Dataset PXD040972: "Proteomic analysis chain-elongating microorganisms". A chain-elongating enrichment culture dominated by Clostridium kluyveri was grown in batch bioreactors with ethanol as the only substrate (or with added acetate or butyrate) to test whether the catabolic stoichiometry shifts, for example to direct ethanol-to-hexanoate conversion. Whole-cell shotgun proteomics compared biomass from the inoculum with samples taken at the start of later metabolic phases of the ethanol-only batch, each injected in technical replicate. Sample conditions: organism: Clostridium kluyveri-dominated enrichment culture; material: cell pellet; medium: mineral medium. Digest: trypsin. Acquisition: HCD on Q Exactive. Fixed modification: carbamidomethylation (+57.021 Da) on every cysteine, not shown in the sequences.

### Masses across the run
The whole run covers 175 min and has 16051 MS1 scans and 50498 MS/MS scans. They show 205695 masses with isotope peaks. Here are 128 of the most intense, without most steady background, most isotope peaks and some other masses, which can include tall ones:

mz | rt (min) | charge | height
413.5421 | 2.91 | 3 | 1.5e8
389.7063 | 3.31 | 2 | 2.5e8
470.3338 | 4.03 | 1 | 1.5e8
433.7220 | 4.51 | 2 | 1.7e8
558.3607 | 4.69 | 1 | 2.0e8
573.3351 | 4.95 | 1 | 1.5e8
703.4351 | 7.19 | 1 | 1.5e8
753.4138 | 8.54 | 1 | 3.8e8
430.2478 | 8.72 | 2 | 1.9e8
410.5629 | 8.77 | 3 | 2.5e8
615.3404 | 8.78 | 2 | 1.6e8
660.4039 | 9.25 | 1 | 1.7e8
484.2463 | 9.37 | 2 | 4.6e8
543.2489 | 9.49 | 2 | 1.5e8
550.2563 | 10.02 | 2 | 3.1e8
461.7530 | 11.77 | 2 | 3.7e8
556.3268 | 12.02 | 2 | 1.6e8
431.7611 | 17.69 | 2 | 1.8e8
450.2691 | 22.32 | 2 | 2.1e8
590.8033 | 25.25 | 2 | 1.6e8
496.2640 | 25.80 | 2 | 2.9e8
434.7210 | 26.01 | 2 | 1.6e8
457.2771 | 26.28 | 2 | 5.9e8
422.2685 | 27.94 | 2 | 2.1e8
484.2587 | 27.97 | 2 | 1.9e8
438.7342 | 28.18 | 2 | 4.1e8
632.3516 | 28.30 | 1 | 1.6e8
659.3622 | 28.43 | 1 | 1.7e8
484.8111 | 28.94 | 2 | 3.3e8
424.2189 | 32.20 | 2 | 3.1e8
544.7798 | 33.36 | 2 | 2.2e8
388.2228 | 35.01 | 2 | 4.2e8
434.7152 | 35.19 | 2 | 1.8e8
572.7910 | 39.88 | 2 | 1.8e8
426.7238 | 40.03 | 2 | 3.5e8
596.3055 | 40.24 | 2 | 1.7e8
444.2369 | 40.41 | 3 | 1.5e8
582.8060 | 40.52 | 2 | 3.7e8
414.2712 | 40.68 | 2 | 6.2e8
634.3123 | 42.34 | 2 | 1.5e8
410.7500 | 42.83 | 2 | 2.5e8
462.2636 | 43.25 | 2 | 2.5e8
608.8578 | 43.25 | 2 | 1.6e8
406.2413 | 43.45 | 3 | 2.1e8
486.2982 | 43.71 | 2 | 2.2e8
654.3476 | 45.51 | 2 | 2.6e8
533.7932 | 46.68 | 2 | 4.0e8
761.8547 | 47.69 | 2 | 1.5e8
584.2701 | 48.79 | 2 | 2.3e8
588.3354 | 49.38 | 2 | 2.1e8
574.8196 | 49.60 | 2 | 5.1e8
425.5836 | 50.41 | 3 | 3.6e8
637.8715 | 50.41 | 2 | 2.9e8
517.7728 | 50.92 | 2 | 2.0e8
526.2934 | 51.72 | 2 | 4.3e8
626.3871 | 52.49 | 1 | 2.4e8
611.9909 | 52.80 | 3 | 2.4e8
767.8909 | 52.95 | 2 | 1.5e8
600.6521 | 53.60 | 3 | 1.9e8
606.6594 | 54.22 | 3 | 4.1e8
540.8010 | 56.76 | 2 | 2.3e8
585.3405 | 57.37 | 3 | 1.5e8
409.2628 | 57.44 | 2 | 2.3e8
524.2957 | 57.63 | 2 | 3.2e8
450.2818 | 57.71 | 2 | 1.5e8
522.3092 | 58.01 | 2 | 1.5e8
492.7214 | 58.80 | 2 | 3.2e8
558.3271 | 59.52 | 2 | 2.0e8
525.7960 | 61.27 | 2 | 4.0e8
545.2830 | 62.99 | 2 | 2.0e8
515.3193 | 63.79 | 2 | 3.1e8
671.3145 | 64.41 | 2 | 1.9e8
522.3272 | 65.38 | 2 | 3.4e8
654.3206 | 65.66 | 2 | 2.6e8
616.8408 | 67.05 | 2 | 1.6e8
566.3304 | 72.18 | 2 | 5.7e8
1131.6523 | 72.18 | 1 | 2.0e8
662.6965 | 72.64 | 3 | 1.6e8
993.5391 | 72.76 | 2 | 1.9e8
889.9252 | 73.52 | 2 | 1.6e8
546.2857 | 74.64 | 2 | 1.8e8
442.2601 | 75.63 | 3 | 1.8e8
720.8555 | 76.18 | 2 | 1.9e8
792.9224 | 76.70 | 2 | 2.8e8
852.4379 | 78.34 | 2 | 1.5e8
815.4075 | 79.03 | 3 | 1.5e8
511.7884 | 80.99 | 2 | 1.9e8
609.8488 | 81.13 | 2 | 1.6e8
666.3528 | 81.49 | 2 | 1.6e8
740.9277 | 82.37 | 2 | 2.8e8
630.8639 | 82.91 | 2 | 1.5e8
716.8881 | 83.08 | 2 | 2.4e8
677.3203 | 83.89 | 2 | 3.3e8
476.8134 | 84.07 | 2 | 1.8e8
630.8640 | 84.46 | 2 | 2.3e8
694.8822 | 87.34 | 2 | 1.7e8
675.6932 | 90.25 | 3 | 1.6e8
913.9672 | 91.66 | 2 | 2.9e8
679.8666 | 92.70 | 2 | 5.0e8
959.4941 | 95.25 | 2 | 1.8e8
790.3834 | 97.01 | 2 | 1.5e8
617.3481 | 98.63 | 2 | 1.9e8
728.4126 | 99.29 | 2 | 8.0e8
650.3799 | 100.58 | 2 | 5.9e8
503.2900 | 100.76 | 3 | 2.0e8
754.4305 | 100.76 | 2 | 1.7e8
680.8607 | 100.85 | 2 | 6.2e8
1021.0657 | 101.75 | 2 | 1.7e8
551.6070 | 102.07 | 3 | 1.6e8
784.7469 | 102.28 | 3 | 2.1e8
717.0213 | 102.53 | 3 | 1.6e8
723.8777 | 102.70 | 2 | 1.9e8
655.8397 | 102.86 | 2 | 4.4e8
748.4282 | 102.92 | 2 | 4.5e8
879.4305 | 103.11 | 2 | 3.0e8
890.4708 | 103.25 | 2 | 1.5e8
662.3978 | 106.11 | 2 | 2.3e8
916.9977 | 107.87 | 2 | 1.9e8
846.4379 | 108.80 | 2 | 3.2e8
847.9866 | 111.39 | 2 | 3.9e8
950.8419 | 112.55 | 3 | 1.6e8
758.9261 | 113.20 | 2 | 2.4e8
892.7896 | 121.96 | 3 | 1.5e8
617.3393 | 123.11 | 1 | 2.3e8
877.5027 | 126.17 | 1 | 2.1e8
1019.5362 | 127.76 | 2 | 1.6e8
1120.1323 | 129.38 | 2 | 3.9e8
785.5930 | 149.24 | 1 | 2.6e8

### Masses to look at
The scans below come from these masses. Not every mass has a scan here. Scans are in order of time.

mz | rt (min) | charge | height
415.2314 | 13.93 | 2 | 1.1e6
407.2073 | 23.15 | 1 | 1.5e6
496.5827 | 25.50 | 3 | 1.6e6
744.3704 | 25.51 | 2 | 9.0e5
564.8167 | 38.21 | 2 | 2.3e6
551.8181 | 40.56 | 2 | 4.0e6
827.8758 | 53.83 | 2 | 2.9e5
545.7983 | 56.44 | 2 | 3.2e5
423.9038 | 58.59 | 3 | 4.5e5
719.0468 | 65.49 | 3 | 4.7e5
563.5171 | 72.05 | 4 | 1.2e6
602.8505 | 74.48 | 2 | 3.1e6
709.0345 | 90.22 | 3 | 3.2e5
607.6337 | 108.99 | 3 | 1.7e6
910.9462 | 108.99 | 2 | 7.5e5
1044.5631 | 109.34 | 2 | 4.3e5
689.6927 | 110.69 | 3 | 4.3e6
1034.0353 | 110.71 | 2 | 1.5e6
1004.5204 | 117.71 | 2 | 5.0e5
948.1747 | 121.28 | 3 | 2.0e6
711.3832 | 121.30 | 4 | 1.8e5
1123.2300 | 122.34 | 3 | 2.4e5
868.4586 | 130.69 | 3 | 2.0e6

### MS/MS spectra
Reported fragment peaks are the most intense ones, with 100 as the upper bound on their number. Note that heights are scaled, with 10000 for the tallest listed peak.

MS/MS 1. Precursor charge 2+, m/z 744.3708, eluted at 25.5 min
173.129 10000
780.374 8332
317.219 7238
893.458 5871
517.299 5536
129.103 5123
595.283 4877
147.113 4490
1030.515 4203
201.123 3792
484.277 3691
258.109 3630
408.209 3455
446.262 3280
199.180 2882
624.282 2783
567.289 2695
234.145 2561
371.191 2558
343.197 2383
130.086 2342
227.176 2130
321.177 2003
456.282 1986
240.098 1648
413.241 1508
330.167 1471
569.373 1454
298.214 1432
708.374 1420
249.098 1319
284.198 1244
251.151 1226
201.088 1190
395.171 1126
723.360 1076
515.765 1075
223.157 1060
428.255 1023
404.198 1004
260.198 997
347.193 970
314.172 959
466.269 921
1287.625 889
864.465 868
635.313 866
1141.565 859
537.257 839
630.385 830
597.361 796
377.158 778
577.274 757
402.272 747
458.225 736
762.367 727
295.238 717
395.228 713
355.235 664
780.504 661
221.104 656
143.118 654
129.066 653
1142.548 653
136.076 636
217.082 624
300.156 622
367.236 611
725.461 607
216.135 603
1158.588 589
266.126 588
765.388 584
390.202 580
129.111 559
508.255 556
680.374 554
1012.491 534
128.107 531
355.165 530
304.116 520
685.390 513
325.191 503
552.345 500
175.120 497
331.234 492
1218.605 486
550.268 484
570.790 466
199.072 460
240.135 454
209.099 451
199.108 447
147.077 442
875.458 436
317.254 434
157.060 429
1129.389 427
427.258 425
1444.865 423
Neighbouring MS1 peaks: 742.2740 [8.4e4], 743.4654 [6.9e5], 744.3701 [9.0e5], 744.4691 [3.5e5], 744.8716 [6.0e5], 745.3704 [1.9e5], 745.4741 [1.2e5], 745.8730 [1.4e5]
Peak assignments: 147.113 = y1, 234.145 = y2, 321.177 = y3, 408.209 = y4, 537.257 = y5, 624.282 = y6, 723.360 = y7, 780.374 = y8, 893.458 = y9, 1030.515 = y10, 515.765 = y10^2, 1158.588 = y11, 1287.625 = y12, 201.123 = b2, 330.167 = b3, 458.225 = b4, 595.283 = b5, 708.374 = b6, 765.388 = b7, 864.465 = b8, 129.103 = y1-18, 130.086 = y1-17, 216.135 = y2-18, 390.202 = y4-18, 762.367 = y8-18, 875.458 = y9-18, 570.790 = y11-18^2, 635.313 = y12-18^2, 577.274 = b5-18, 173.129 = a2, 567.289 = a5, 680.374 = a6, 199.072 = internal-SE-18, 217.082 = internal-SE, 223.157 = internal-HI-28, 240.098 = internal-EQ-18, 251.151 = internal-HI, 258.109 = internal-EQ, 266.126 = internal-QH, 304.116 = internal-SES, 371.191 = internal-IEQ, 377.158 = internal-EQH-18, 395.171 = internal-EQH, 508.255 = internal-IEQH
Best hit: SIEQHIGVSESSSK - 99%

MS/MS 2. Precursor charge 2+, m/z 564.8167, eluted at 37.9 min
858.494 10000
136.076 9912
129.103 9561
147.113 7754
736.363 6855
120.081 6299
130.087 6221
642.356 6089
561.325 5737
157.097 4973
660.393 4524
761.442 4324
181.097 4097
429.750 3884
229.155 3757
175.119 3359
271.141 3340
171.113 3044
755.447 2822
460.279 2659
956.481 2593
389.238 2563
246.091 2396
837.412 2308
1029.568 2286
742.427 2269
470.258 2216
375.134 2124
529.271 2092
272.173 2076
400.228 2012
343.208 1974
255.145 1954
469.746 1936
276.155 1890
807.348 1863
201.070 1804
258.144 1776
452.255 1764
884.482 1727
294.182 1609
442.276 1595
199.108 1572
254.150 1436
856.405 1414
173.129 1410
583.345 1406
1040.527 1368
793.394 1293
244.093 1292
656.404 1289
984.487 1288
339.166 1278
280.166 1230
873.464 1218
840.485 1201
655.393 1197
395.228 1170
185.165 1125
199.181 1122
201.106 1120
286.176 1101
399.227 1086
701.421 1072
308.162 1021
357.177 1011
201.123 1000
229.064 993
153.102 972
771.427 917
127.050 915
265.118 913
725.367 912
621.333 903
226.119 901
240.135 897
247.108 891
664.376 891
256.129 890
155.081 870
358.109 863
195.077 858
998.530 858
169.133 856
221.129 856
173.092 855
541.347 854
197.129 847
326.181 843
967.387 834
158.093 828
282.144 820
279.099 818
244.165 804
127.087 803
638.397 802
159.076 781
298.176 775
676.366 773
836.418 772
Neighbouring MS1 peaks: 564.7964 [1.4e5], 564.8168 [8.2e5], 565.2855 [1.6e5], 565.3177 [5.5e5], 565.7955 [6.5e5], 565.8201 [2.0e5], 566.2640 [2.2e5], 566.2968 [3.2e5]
Peak assignments: 147.113 = y1, 276.155 = y2, 389.238 = y3, 460.279 = y4, 561.325 = y5, 660.393 = y6, 761.442 = y7, 858.494 = y8, 429.750 = y8^2, 157.097 = b2, 271.141 = b3, 130.087 = y1-17, 258.144 = y2-18, 840.485 = y8-18, 129.103 = a2, 280.166 = internal-PTV-18, 286.176 = internal-TAL, 298.176 = internal-PTV, 399.227 = internal-PTVT, 470.258 = internal-PTVTA, 583.345 = internal-PTVTAL
Best hit: VGNPTVTALEK - 99%

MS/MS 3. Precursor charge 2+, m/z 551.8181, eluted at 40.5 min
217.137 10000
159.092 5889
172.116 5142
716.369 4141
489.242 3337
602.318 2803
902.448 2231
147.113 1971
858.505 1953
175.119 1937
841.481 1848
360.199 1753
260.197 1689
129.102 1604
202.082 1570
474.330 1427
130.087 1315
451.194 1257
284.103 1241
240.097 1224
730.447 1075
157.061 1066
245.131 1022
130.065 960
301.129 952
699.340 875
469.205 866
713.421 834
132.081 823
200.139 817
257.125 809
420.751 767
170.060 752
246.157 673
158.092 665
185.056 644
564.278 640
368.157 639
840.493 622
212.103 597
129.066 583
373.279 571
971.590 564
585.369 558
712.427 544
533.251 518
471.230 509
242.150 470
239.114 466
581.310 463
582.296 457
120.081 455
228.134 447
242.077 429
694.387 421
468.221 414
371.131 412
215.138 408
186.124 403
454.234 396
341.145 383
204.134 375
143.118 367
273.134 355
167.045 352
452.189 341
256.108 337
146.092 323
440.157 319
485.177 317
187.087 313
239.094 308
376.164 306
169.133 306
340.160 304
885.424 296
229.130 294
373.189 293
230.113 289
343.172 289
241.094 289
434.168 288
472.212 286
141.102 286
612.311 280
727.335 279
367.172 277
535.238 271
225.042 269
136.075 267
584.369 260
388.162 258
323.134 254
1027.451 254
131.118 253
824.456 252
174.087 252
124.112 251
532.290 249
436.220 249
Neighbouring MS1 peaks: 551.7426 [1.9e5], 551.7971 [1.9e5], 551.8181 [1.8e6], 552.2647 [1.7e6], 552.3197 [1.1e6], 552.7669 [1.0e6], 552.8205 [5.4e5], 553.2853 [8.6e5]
Peak assignments: 147.113 = y1, 260.197 = y2, 373.279 = y3, 474.330 = y4, 730.447 = y6, 858.505 = y7, 971.590 = y8, 245.131 = b2, 373.189 = b3, 129.102 = y1-18, 130.087 = y1-17, 713.421 = y6-17, 840.493 = y7-18, 841.481 = y7-17, 420.751 = y7-18^2, 217.137 = a2
Best hit: MIQQQTLLK - 99%

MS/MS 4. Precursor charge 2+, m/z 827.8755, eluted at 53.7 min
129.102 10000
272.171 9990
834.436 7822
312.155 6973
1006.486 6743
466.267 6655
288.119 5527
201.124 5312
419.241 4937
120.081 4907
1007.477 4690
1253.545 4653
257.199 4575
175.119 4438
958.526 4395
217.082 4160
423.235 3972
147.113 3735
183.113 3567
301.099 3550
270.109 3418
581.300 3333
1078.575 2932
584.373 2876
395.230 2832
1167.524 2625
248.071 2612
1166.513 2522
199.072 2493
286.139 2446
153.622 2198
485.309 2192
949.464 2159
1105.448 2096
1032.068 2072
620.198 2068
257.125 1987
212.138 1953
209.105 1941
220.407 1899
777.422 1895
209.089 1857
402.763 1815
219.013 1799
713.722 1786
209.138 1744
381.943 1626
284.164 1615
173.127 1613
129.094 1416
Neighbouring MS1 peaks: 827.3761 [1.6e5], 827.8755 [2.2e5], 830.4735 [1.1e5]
Peak assignments: 147.113 = y1, 395.230 = y3, 466.267 = y4, 581.300 = y5, 777.422 = y7, 834.436 = y8, 949.464 = y9, 1006.486 = y10, 1166.513 = y11, 1253.545 = y12, 201.124 = b2, 129.102 = y1-18, 183.113 = b2-18, 312.155 = b3-18, 173.127 = a2, 270.109 = internal-DGP, 286.139 = internal-VDA, 288.119 = internal-SEA, 120.081 = imm(F), 1167.524 = y11 M+1
Best hit: LSEASCGDGPVDATFK with an M+1 precursor - 99%

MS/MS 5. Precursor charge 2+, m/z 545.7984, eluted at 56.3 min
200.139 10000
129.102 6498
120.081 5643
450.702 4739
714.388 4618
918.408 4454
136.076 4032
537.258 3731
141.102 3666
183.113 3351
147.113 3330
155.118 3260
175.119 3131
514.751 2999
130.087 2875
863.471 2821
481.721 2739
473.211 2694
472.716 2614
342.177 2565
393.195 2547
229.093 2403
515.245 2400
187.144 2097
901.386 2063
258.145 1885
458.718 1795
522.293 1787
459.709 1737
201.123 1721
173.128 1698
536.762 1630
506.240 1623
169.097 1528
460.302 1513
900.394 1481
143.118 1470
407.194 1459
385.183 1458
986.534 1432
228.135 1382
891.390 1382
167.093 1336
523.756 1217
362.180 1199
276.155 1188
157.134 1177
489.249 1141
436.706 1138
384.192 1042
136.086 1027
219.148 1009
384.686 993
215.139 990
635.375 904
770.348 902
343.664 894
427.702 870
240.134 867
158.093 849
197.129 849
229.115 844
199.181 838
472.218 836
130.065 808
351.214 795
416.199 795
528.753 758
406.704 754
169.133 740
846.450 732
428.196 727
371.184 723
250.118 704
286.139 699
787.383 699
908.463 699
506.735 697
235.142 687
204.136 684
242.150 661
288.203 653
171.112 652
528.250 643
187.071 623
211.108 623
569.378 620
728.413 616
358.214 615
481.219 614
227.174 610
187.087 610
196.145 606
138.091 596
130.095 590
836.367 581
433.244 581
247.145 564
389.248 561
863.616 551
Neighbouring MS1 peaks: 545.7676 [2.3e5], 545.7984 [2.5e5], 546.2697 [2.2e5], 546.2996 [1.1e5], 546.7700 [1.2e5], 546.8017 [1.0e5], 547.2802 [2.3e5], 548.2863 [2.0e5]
Peak assignments: 147.113 = y1, 276.155 = y2, 522.293 = y4, 635.375 = y5, 228.135 = b2, 342.177 = b3, 129.102 = y1-18, 130.087 = y1-17, 258.145 = y2-18, 211.108 = b2-17, 200.139 = a2, 489.249 = internal-NNIF, 120.081 = imm(F)
Best hit: NINNIFVEK - 85%

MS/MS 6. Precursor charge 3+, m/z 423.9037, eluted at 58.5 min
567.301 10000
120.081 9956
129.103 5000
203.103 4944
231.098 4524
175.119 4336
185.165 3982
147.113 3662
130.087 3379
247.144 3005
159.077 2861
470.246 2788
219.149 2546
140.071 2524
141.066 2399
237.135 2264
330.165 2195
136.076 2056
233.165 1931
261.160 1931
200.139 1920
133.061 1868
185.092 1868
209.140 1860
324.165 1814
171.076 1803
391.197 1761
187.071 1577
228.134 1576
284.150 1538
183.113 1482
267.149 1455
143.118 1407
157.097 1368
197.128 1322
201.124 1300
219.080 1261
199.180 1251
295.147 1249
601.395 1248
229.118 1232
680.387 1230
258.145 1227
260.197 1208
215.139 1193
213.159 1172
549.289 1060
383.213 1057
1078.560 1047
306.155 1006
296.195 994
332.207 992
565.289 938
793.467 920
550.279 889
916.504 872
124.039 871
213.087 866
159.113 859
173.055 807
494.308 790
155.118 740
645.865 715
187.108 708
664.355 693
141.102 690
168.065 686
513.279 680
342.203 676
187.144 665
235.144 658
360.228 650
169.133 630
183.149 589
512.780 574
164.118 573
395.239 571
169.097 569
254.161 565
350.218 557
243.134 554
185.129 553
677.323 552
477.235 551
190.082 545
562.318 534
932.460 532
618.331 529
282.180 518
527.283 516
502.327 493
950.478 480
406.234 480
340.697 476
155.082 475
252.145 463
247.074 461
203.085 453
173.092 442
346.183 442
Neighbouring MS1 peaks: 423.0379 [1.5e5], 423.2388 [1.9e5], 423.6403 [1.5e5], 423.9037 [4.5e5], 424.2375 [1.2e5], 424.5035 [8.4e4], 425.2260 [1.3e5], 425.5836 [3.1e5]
Peak assignments: 175.119 = y1, 383.213 = y3, 470.246 = y4, 567.301 = y5, 284.150 = y5^2, 680.387 = y6, 340.697 = y6^2, 793.467 = y7, 231.098 = b2, 330.165 = b3, 477.235 = b4, 295.147 = y2-17, 549.289 = y5-18, 550.279 = y5-17, 213.087 = b2-18, 203.103 = a2, 360.228 = internal-VFL, 120.081 = imm(F)
Best hit: TEVFLLPSAHR - 99%

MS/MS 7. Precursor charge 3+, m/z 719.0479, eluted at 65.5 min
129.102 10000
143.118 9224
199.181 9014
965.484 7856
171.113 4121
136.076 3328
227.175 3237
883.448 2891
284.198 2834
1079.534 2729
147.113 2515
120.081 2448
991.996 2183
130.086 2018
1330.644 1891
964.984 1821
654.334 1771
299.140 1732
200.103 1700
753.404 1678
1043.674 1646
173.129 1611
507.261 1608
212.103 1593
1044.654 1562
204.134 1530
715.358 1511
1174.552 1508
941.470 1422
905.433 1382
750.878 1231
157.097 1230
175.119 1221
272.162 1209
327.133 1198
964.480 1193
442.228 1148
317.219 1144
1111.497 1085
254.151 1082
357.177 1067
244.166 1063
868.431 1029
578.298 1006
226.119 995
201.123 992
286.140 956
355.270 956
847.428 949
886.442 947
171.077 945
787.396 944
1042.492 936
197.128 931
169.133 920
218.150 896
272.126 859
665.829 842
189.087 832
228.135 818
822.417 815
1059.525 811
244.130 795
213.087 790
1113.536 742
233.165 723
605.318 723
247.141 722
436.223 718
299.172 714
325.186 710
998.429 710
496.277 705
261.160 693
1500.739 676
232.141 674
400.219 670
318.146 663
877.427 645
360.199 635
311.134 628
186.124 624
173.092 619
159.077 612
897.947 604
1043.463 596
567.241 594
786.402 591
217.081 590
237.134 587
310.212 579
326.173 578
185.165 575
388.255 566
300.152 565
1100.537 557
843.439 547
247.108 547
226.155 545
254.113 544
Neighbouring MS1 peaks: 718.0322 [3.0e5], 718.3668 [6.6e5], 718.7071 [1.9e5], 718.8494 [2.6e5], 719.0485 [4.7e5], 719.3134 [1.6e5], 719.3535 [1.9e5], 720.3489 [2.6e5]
Peak assignments: 147.113 = y1, 218.150 = y2, 436.223 = y4, 507.261 = y5, 578.298 = y6, 715.358 = y7, 1059.525 = y10, 1174.552 = y11, 1330.644 = y13, 665.829 = y13^2, 1500.739 = y15, 750.878 = y15^2, 786.402 = y16^2, 886.442 = y18^2, 964.480 = y20^2, 227.175 = b2, 284.198 = b3, 129.102 = y1-18, 130.086 = y1-17, 201.123 = y2-17, 1042.492 = y10-17, 877.427 = y18-18^2, 199.181 = a2, 200.103 = internal-AAG, 228.135 = internal-GLG, 254.113 = internal-EAA-18, 272.126 = internal-EAA, 286.140 = internal-GVE, 299.172 = internal-AGLG, 357.177 = internal-GVEA, 964.984 = y20^2 M+1
Best hit: LIGVEAAGLGVDTDKHAASMAK with an M+1 precursor - 99%

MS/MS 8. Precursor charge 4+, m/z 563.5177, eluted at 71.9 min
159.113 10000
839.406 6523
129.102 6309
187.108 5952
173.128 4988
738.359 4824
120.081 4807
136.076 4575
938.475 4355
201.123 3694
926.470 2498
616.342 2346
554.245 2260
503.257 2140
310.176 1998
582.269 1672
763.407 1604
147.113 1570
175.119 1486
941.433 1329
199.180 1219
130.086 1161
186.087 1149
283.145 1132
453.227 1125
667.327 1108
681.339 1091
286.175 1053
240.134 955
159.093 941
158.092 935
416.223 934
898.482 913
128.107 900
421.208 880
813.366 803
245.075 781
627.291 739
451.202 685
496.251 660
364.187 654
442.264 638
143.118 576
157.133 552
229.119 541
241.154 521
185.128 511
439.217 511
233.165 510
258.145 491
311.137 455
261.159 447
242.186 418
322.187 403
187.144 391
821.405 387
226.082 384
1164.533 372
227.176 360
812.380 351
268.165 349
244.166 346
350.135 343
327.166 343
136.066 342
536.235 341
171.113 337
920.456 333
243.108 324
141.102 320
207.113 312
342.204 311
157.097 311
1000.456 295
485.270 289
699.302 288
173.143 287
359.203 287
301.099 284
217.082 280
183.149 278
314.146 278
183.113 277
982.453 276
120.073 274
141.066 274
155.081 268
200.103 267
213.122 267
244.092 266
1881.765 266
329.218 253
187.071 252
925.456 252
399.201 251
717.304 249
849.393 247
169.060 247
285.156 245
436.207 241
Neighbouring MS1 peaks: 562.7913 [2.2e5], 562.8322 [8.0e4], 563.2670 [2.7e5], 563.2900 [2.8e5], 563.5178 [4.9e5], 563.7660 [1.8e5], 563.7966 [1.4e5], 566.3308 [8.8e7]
Peak assignments: 147.113 = y1, 310.176 = y2, 439.217 = y3, 554.245 = y4, 667.327 = y5, 1000.456 = y8, 582.269 = y9^2, 242.186 = b2, 485.270 = b4, 129.102 = y1-18, 130.086 = y1-17, 421.208 = y3-18, 536.235 = y4-18, 982.453 = y8-18, 812.380 = b7-18, 813.366 = b7-17, 350.135 = internal-YGE, 120.081 = imm(F), 136.076 = imm(Y)
Best hit: IKQDTEDEKYGEFLDEYK with an M+1 precursor - 99%

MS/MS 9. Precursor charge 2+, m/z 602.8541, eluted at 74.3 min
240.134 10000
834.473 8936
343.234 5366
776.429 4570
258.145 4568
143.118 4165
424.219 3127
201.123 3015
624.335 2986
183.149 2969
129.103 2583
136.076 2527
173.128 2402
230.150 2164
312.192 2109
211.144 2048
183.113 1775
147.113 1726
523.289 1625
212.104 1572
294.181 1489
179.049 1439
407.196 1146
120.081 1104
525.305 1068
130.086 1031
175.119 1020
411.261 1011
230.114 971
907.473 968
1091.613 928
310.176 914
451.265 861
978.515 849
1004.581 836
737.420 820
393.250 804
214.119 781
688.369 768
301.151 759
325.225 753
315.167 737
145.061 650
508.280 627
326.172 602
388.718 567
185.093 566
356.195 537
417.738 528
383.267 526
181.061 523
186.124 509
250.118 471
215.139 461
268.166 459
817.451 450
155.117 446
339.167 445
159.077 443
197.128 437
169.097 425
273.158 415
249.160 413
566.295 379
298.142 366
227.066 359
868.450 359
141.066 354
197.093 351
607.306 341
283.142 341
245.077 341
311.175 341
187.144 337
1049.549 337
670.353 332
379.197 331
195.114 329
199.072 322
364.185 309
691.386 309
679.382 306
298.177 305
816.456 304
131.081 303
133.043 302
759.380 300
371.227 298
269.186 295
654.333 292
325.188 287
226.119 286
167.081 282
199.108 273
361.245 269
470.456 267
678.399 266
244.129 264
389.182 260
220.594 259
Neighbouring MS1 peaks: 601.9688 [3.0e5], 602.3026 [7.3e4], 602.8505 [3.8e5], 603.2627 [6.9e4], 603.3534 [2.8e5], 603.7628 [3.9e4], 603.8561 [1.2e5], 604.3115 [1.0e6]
Peak assignments: 147.113 = y1, 310.176 = y2, 424.219 = y3, 523.289 = y4, 624.335 = y5, 737.420 = y6, 834.473 = y7, 417.738 = y7^2, 1004.581 = y9, 1091.613 = y10, 201.123 = b2, 258.145 = b3, 371.227 = b4, 129.103 = y1-18, 130.086 = y1-17, 407.196 = y3-17, 607.306 = y5-17, 816.456 = y7-18, 817.451 = y7-17, 183.113 = b2-18, 240.134 = b3-18, 173.128 = a2, 230.150 = a3, 343.234 = a4, 145.061 = internal-SG, 183.149 = internal-IP-28, 186.124 = internal-VN-28, 187.144 = internal-IT-28, 197.128 = internal-IT-18, 211.144 = internal-IP, 214.119 = internal-VN, 215.139 = internal-IT, 268.166 = internal-GIP, 294.181 = internal-PIT-18, 312.192 = internal-PIT, 315.167 = internal-TVN, 411.261 = internal-PITV, 525.305 = internal-PITVN, 688.369 = internal-PITVNY, 136.076 = imm(Y)
Best hit: ISGIPITVNYK - 90%

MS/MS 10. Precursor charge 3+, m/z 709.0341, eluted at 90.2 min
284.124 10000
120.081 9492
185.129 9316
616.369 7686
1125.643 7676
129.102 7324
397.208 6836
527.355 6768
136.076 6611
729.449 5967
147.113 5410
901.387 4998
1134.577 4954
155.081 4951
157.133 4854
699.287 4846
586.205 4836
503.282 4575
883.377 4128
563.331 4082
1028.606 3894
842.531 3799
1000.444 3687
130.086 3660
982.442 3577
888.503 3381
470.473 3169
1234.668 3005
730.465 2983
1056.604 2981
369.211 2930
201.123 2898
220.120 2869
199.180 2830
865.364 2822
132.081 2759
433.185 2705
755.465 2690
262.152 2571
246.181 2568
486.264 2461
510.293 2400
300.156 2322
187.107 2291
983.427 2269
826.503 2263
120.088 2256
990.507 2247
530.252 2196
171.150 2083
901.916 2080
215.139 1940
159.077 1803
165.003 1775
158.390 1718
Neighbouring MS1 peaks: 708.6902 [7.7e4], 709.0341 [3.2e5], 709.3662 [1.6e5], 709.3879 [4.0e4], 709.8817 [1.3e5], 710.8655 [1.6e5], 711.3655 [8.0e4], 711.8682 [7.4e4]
Peak assignments: 147.113 = y1, 246.181 = y2, 503.282 = y4, 616.369 = y5, 729.449 = y6, 842.531 = y7, 1028.606 = y9, 1125.643 = y10, 563.331 = y10^2, 586.205 = b6, 699.287 = b7, 901.387 = b9, 1000.444 = b10, 129.102 = y1-18, 130.086 = y1-17, 486.264 = y4-17, 883.377 = b9-18, 982.442 = b10-18, 284.124 = internal-PGE, 300.156 = internal-GEL, 397.208 = internal-PGEL, 510.293 = internal-PGELI
Best hit: SGSGHCITTVPGELIIQEVK - 99%

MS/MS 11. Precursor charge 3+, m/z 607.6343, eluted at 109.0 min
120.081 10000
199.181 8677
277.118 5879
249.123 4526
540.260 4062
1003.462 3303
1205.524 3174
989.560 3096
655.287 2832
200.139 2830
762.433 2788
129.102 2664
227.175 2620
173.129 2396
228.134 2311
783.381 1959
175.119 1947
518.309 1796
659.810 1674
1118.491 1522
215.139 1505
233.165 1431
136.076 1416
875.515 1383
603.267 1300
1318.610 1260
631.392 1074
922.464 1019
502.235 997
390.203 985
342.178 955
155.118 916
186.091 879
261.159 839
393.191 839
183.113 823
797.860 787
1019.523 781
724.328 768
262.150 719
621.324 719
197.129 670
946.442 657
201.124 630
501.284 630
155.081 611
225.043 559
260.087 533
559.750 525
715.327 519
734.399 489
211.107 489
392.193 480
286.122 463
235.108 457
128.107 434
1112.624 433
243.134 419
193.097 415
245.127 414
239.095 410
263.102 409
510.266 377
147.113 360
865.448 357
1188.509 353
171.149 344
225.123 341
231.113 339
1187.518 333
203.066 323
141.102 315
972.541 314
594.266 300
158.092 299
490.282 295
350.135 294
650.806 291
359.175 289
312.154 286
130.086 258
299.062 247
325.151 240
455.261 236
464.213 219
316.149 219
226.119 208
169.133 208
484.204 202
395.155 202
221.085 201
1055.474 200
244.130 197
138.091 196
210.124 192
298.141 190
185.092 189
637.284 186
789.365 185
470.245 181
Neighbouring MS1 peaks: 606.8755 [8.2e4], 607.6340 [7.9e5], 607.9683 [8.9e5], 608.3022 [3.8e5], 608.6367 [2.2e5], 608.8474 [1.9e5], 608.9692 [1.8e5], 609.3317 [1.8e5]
Peak assignments: 175.119 = y1, 262.150 = y2, 393.191 = y3, 540.260 = y4, 655.287 = y5, 783.381 = y6, 392.193 = y6^2, 946.442 = y7, 1003.462 = y8, 502.235 = y8^2, 1118.491 = y9, 559.750 = y9^2, 1205.524 = y10, 603.267 = y10^2, 1318.610 = y11, 659.810 = y11^2, 724.328 = y12^2, 797.860 = y13^2, 227.175 = b2, 158.092 = y1-17, 245.127 = y2-17, 1187.518 = y10-18, 1188.509 = y10-17, 594.266 = y10-18^2, 650.806 = y11-18^2, 715.327 = y12-18^2, 199.181 = a2, 173.129 = internal-LS-28, 183.113 = internal-LS-18, 201.124 = internal-LS, 203.066 = internal-SD, 215.139 = internal-EL-28, 225.123 = internal-EL-18, 233.165 = internal-LF-28, 235.108 = internal-DF-28, 243.134 = internal-EL, 244.130 = internal-KD, 249.123 = internal-FE-28, 260.087 = internal-SDG, 261.159 = internal-LF, 263.102 = internal-DF, 277.118 = internal-FE, 298.141 = internal-LSD-18, 316.149 = internal-LSD, 390.203 = internal-LFE, 464.213 = internal-DGYK, 120.081 = imm(F), 136.076 = imm(Y)
Best hit: LLFELSDGYKDFMSR - 99%

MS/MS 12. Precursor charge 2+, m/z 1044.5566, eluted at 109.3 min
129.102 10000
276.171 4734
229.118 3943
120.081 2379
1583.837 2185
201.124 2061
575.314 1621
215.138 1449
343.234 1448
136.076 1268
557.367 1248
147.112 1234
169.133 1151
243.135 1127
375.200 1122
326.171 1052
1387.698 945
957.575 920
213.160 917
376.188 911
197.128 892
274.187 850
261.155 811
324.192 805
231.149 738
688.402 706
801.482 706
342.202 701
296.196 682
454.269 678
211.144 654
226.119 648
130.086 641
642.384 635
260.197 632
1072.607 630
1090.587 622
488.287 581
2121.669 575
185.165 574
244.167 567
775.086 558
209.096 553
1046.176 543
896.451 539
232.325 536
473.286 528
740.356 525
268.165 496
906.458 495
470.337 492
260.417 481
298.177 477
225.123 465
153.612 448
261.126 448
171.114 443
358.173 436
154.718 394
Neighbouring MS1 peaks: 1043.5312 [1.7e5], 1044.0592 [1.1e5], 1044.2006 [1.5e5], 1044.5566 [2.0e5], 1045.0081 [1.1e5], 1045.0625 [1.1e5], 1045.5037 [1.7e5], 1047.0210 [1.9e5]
Peak assignments: 147.112 = y1, 261.155 = y2, 375.200 = y3, 488.287 = y4, 575.314 = y5, 688.402 = y6, 801.482 = y7, 957.575 = y9, 1072.607 = y10, 1387.698 = y12, 1583.837 = y14, 229.118 = b2, 376.188 = b3, 129.102 = y1-18, 130.086 = y1-17, 358.173 = b3-18, 201.124 = a2, 326.171 = internal-PVE, 454.269 = internal-KPVE, 120.081 = imm(F)
Best hit: VEFKPVEWDGVILSLNNK with an M+1 precursor - 99%

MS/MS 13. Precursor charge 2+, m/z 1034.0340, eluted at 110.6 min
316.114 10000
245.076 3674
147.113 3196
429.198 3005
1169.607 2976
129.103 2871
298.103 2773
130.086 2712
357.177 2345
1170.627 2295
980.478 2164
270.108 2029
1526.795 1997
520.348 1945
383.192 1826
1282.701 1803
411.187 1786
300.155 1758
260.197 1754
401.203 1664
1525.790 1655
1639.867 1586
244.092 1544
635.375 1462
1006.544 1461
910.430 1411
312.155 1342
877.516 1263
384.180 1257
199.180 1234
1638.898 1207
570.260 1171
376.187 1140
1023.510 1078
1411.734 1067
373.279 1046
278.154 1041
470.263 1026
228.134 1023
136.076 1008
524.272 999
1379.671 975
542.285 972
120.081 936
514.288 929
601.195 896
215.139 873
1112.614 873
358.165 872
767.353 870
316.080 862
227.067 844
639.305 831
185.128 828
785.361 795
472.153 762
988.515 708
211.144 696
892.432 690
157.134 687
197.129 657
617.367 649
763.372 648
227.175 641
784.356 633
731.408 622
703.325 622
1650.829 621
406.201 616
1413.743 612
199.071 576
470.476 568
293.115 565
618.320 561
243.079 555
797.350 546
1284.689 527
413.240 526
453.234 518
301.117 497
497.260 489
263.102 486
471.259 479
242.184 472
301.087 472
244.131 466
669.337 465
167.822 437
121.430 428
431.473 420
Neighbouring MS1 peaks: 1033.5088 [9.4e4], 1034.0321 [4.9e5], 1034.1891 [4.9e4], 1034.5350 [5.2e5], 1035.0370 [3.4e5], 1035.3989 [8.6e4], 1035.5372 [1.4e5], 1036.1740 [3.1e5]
Peak assignments: 147.113 = y1, 260.197 = y2, 373.279 = y3, 520.348 = y4, 635.375 = y5, 877.516 = y7, 1006.544 = y8, 1169.607 = y9, 1282.701 = y10, 1411.734 = y11, 1525.790 = y12, 245.076 = b2, 316.114 = b3, 429.198 = b4, 542.285 = b5, 785.361 = b7, 129.103 = y1-18, 130.086 = y1-17, 242.184 = y2-18, 617.367 = y5-18, 227.067 = b2-18, 298.103 = b3-18, 411.187 = b4-18, 524.272 = b5-18, 639.305 = b6-17, 767.353 = b7-18, 401.203 = a4, 514.288 = a5, 157.134 = internal-AL-28, 185.128 = internal-AL, 199.180 = internal-LL-28, 227.175 = internal-LL, 228.134 = internal-LN, 244.092 = internal-NE, 244.131 = internal-KD, 263.102 = internal-DF, 293.115 = internal-YE, 300.155 = internal-DAL, 357.177 = internal-LNE, 376.187 = internal-DFL, 413.240 = internal-DALL, 470.263 = internal-LLNE, 120.081 = imm(F), 136.076 = imm(Y), 1526.795 = y12 M+1
Best hit: EDALLNEIYENKDFLIK - 99%

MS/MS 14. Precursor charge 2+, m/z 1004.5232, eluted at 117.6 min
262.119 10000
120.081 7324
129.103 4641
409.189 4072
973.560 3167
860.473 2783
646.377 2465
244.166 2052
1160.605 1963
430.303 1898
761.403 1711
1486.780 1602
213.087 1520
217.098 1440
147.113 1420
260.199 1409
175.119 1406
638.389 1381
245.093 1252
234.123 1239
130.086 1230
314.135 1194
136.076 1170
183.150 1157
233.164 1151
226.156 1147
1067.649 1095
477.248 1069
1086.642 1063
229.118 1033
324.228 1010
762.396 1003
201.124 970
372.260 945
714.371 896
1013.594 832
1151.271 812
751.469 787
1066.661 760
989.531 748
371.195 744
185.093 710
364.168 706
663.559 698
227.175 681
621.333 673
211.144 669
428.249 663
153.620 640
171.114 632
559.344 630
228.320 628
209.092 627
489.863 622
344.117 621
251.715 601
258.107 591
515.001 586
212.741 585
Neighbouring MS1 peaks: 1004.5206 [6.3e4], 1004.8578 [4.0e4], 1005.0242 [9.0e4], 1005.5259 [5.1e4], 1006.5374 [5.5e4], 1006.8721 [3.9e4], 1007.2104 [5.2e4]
Peak assignments: 147.113 = y1, 260.199 = y2, 430.303 = y4, 559.344 = y5, 646.377 = y6, 761.403 = y7, 860.473 = y8, 973.560 = y9, 1086.642 = y10, 1486.780 = y14, 262.119 = b2, 409.189 = b3, 129.103 = y1-18, 130.086 = y1-17, 245.093 = b2-17, 234.123 = a2, 171.114 = internal-LG, 201.124 = internal-DI-28, 227.175 = internal-II, 229.118 = internal-DI, 120.081 = imm(F)
Best hit: FNFLGNNDIIVDSEGILK - 99%

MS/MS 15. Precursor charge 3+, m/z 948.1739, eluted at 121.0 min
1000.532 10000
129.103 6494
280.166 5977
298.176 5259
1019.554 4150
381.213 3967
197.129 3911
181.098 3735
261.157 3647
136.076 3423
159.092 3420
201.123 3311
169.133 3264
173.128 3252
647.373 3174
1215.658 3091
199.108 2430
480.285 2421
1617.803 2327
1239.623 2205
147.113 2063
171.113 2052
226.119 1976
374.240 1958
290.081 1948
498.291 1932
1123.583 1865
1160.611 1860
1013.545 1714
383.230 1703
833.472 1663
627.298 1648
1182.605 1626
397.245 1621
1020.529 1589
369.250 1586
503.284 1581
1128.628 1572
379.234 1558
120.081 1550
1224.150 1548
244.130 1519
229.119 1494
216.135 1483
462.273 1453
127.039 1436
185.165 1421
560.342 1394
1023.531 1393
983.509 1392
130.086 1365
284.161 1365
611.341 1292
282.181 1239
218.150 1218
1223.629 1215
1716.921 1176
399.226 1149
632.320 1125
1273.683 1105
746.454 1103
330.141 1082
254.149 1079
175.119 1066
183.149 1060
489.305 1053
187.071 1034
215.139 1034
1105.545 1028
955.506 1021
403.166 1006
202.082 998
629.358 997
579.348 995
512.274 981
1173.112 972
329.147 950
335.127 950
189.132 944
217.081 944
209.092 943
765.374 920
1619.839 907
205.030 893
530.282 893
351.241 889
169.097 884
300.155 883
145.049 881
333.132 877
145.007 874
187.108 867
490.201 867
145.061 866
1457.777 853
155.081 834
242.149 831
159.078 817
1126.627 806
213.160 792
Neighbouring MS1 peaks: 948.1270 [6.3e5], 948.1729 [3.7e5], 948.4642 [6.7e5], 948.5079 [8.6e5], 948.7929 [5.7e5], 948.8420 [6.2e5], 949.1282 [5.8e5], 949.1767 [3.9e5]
Peak assignments: 147.113 = y1, 261.157 = y2, 374.240 = y3, 503.284 = y4, 632.320 = y5, 1000.532 = y9, 1128.628 = y10, 1215.658 = y11, 1457.777 = y13, 1617.803 = y14, 1023.531 = y18^2, 1123.583 = y20^2, 1173.112 = y21^2, 1223.629 = y22^2, 197.129 = b2, 298.176 = b3, 397.245 = b4, 498.291 = b5, 1013.545 = b10, 1126.627 = b11, 129.103 = y1-18, 130.086 = y1-17, 244.130 = y2-17, 983.509 = y9-17, 280.166 = b3-18, 379.234 = b4-18, 480.285 = b5-18, 579.348 = b6-18, 169.133 = a2, 369.250 = a4, 399.226 = internal-PTVT, 403.166 = internal-CEL, 627.298 = internal-PATVEE
Best hit: VPTVTVSITDLVCELSKPATVEEINK - 99%
Likely co-fragmented peptide: SNWTTTDNVVLVSGEGYADSVSASALAK, 3+, precursor 948.13. Ions: 202.082 = b2, 218.150 = y2, 489.305 = y5, 560.342 = y6, 647.373 = y7, 833.472 = y9, 1182.605 = y12, 1239.623 = y13

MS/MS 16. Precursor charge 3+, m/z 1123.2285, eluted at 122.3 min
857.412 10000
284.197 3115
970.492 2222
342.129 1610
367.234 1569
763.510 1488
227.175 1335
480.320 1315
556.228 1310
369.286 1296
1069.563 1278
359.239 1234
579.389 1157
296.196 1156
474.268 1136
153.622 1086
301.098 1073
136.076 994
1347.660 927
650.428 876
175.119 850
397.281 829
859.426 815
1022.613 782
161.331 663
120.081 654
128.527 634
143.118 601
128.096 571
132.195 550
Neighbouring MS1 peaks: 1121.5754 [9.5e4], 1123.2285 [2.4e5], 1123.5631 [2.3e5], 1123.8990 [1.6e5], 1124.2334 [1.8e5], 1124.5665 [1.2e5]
Peak assignments: 175.119 = y1, 359.239 = y3, 474.268 = y4, 857.412 = y8, 970.492 = y9, 1069.563 = y10, 1347.660 = y12, 227.175 = b2, 284.197 = b3, 397.281 = b4, 763.510 = b8, 369.286 = a4, 296.196 = internal-PVV, 342.129 = internal-PDE, 367.234 = internal-GIPV, 480.320 = internal-PVVAI, 556.228 = internal-PDEVD, 579.389 = internal-PVVAIV, 136.076 = imm(Y)
Best hit: ILGIPVVAIVDTNCDPDEVDYVIPGNDDAIR - 90%

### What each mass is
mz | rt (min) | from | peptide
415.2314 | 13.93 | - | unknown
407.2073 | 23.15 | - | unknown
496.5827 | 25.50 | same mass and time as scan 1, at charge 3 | SIEQHIGVSESSSK
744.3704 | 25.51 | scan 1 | SIEQHIGVSESSSK
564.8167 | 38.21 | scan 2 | VGNPTVTALEK
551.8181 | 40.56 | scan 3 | MIQQQTLLK
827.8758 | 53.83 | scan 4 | LSEASCGDGPVDATFK with an M+1 precursor
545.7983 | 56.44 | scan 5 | NINNIFVEK
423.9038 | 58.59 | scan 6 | TEVFLLPSAHR
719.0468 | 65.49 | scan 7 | LIGVEAAGLGVDTDKHAASMAK with an M+1 precursor
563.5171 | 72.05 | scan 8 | IKQDTEDEKYGEFLDEYK with an M+1 precursor
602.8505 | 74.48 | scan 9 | ISGIPITVNYK
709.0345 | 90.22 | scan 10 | SGSGHCITTVPGELIIQEVK
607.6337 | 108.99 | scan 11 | LLFELSDGYKDFMSR
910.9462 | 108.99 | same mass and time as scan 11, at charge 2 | LLFELSDGYKDFMSR
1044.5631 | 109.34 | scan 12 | VEFKPVEWDGVILSLNNK with an M+1 precursor
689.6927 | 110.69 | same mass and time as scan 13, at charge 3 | EDALLNEIYENKDFLIK
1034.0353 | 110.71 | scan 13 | EDALLNEIYENKDFLIK
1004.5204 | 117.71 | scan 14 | FNFLGNNDIIVDSEGILK
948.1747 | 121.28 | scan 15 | VPTVTVSITDLVCELSKPATVEEINK
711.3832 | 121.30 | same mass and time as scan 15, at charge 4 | VPTVTVSITDLVCELSKPATVEEINK
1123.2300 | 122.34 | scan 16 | ILGIPVVAIVDTNCDPDEVDYVIPGNDDAIR
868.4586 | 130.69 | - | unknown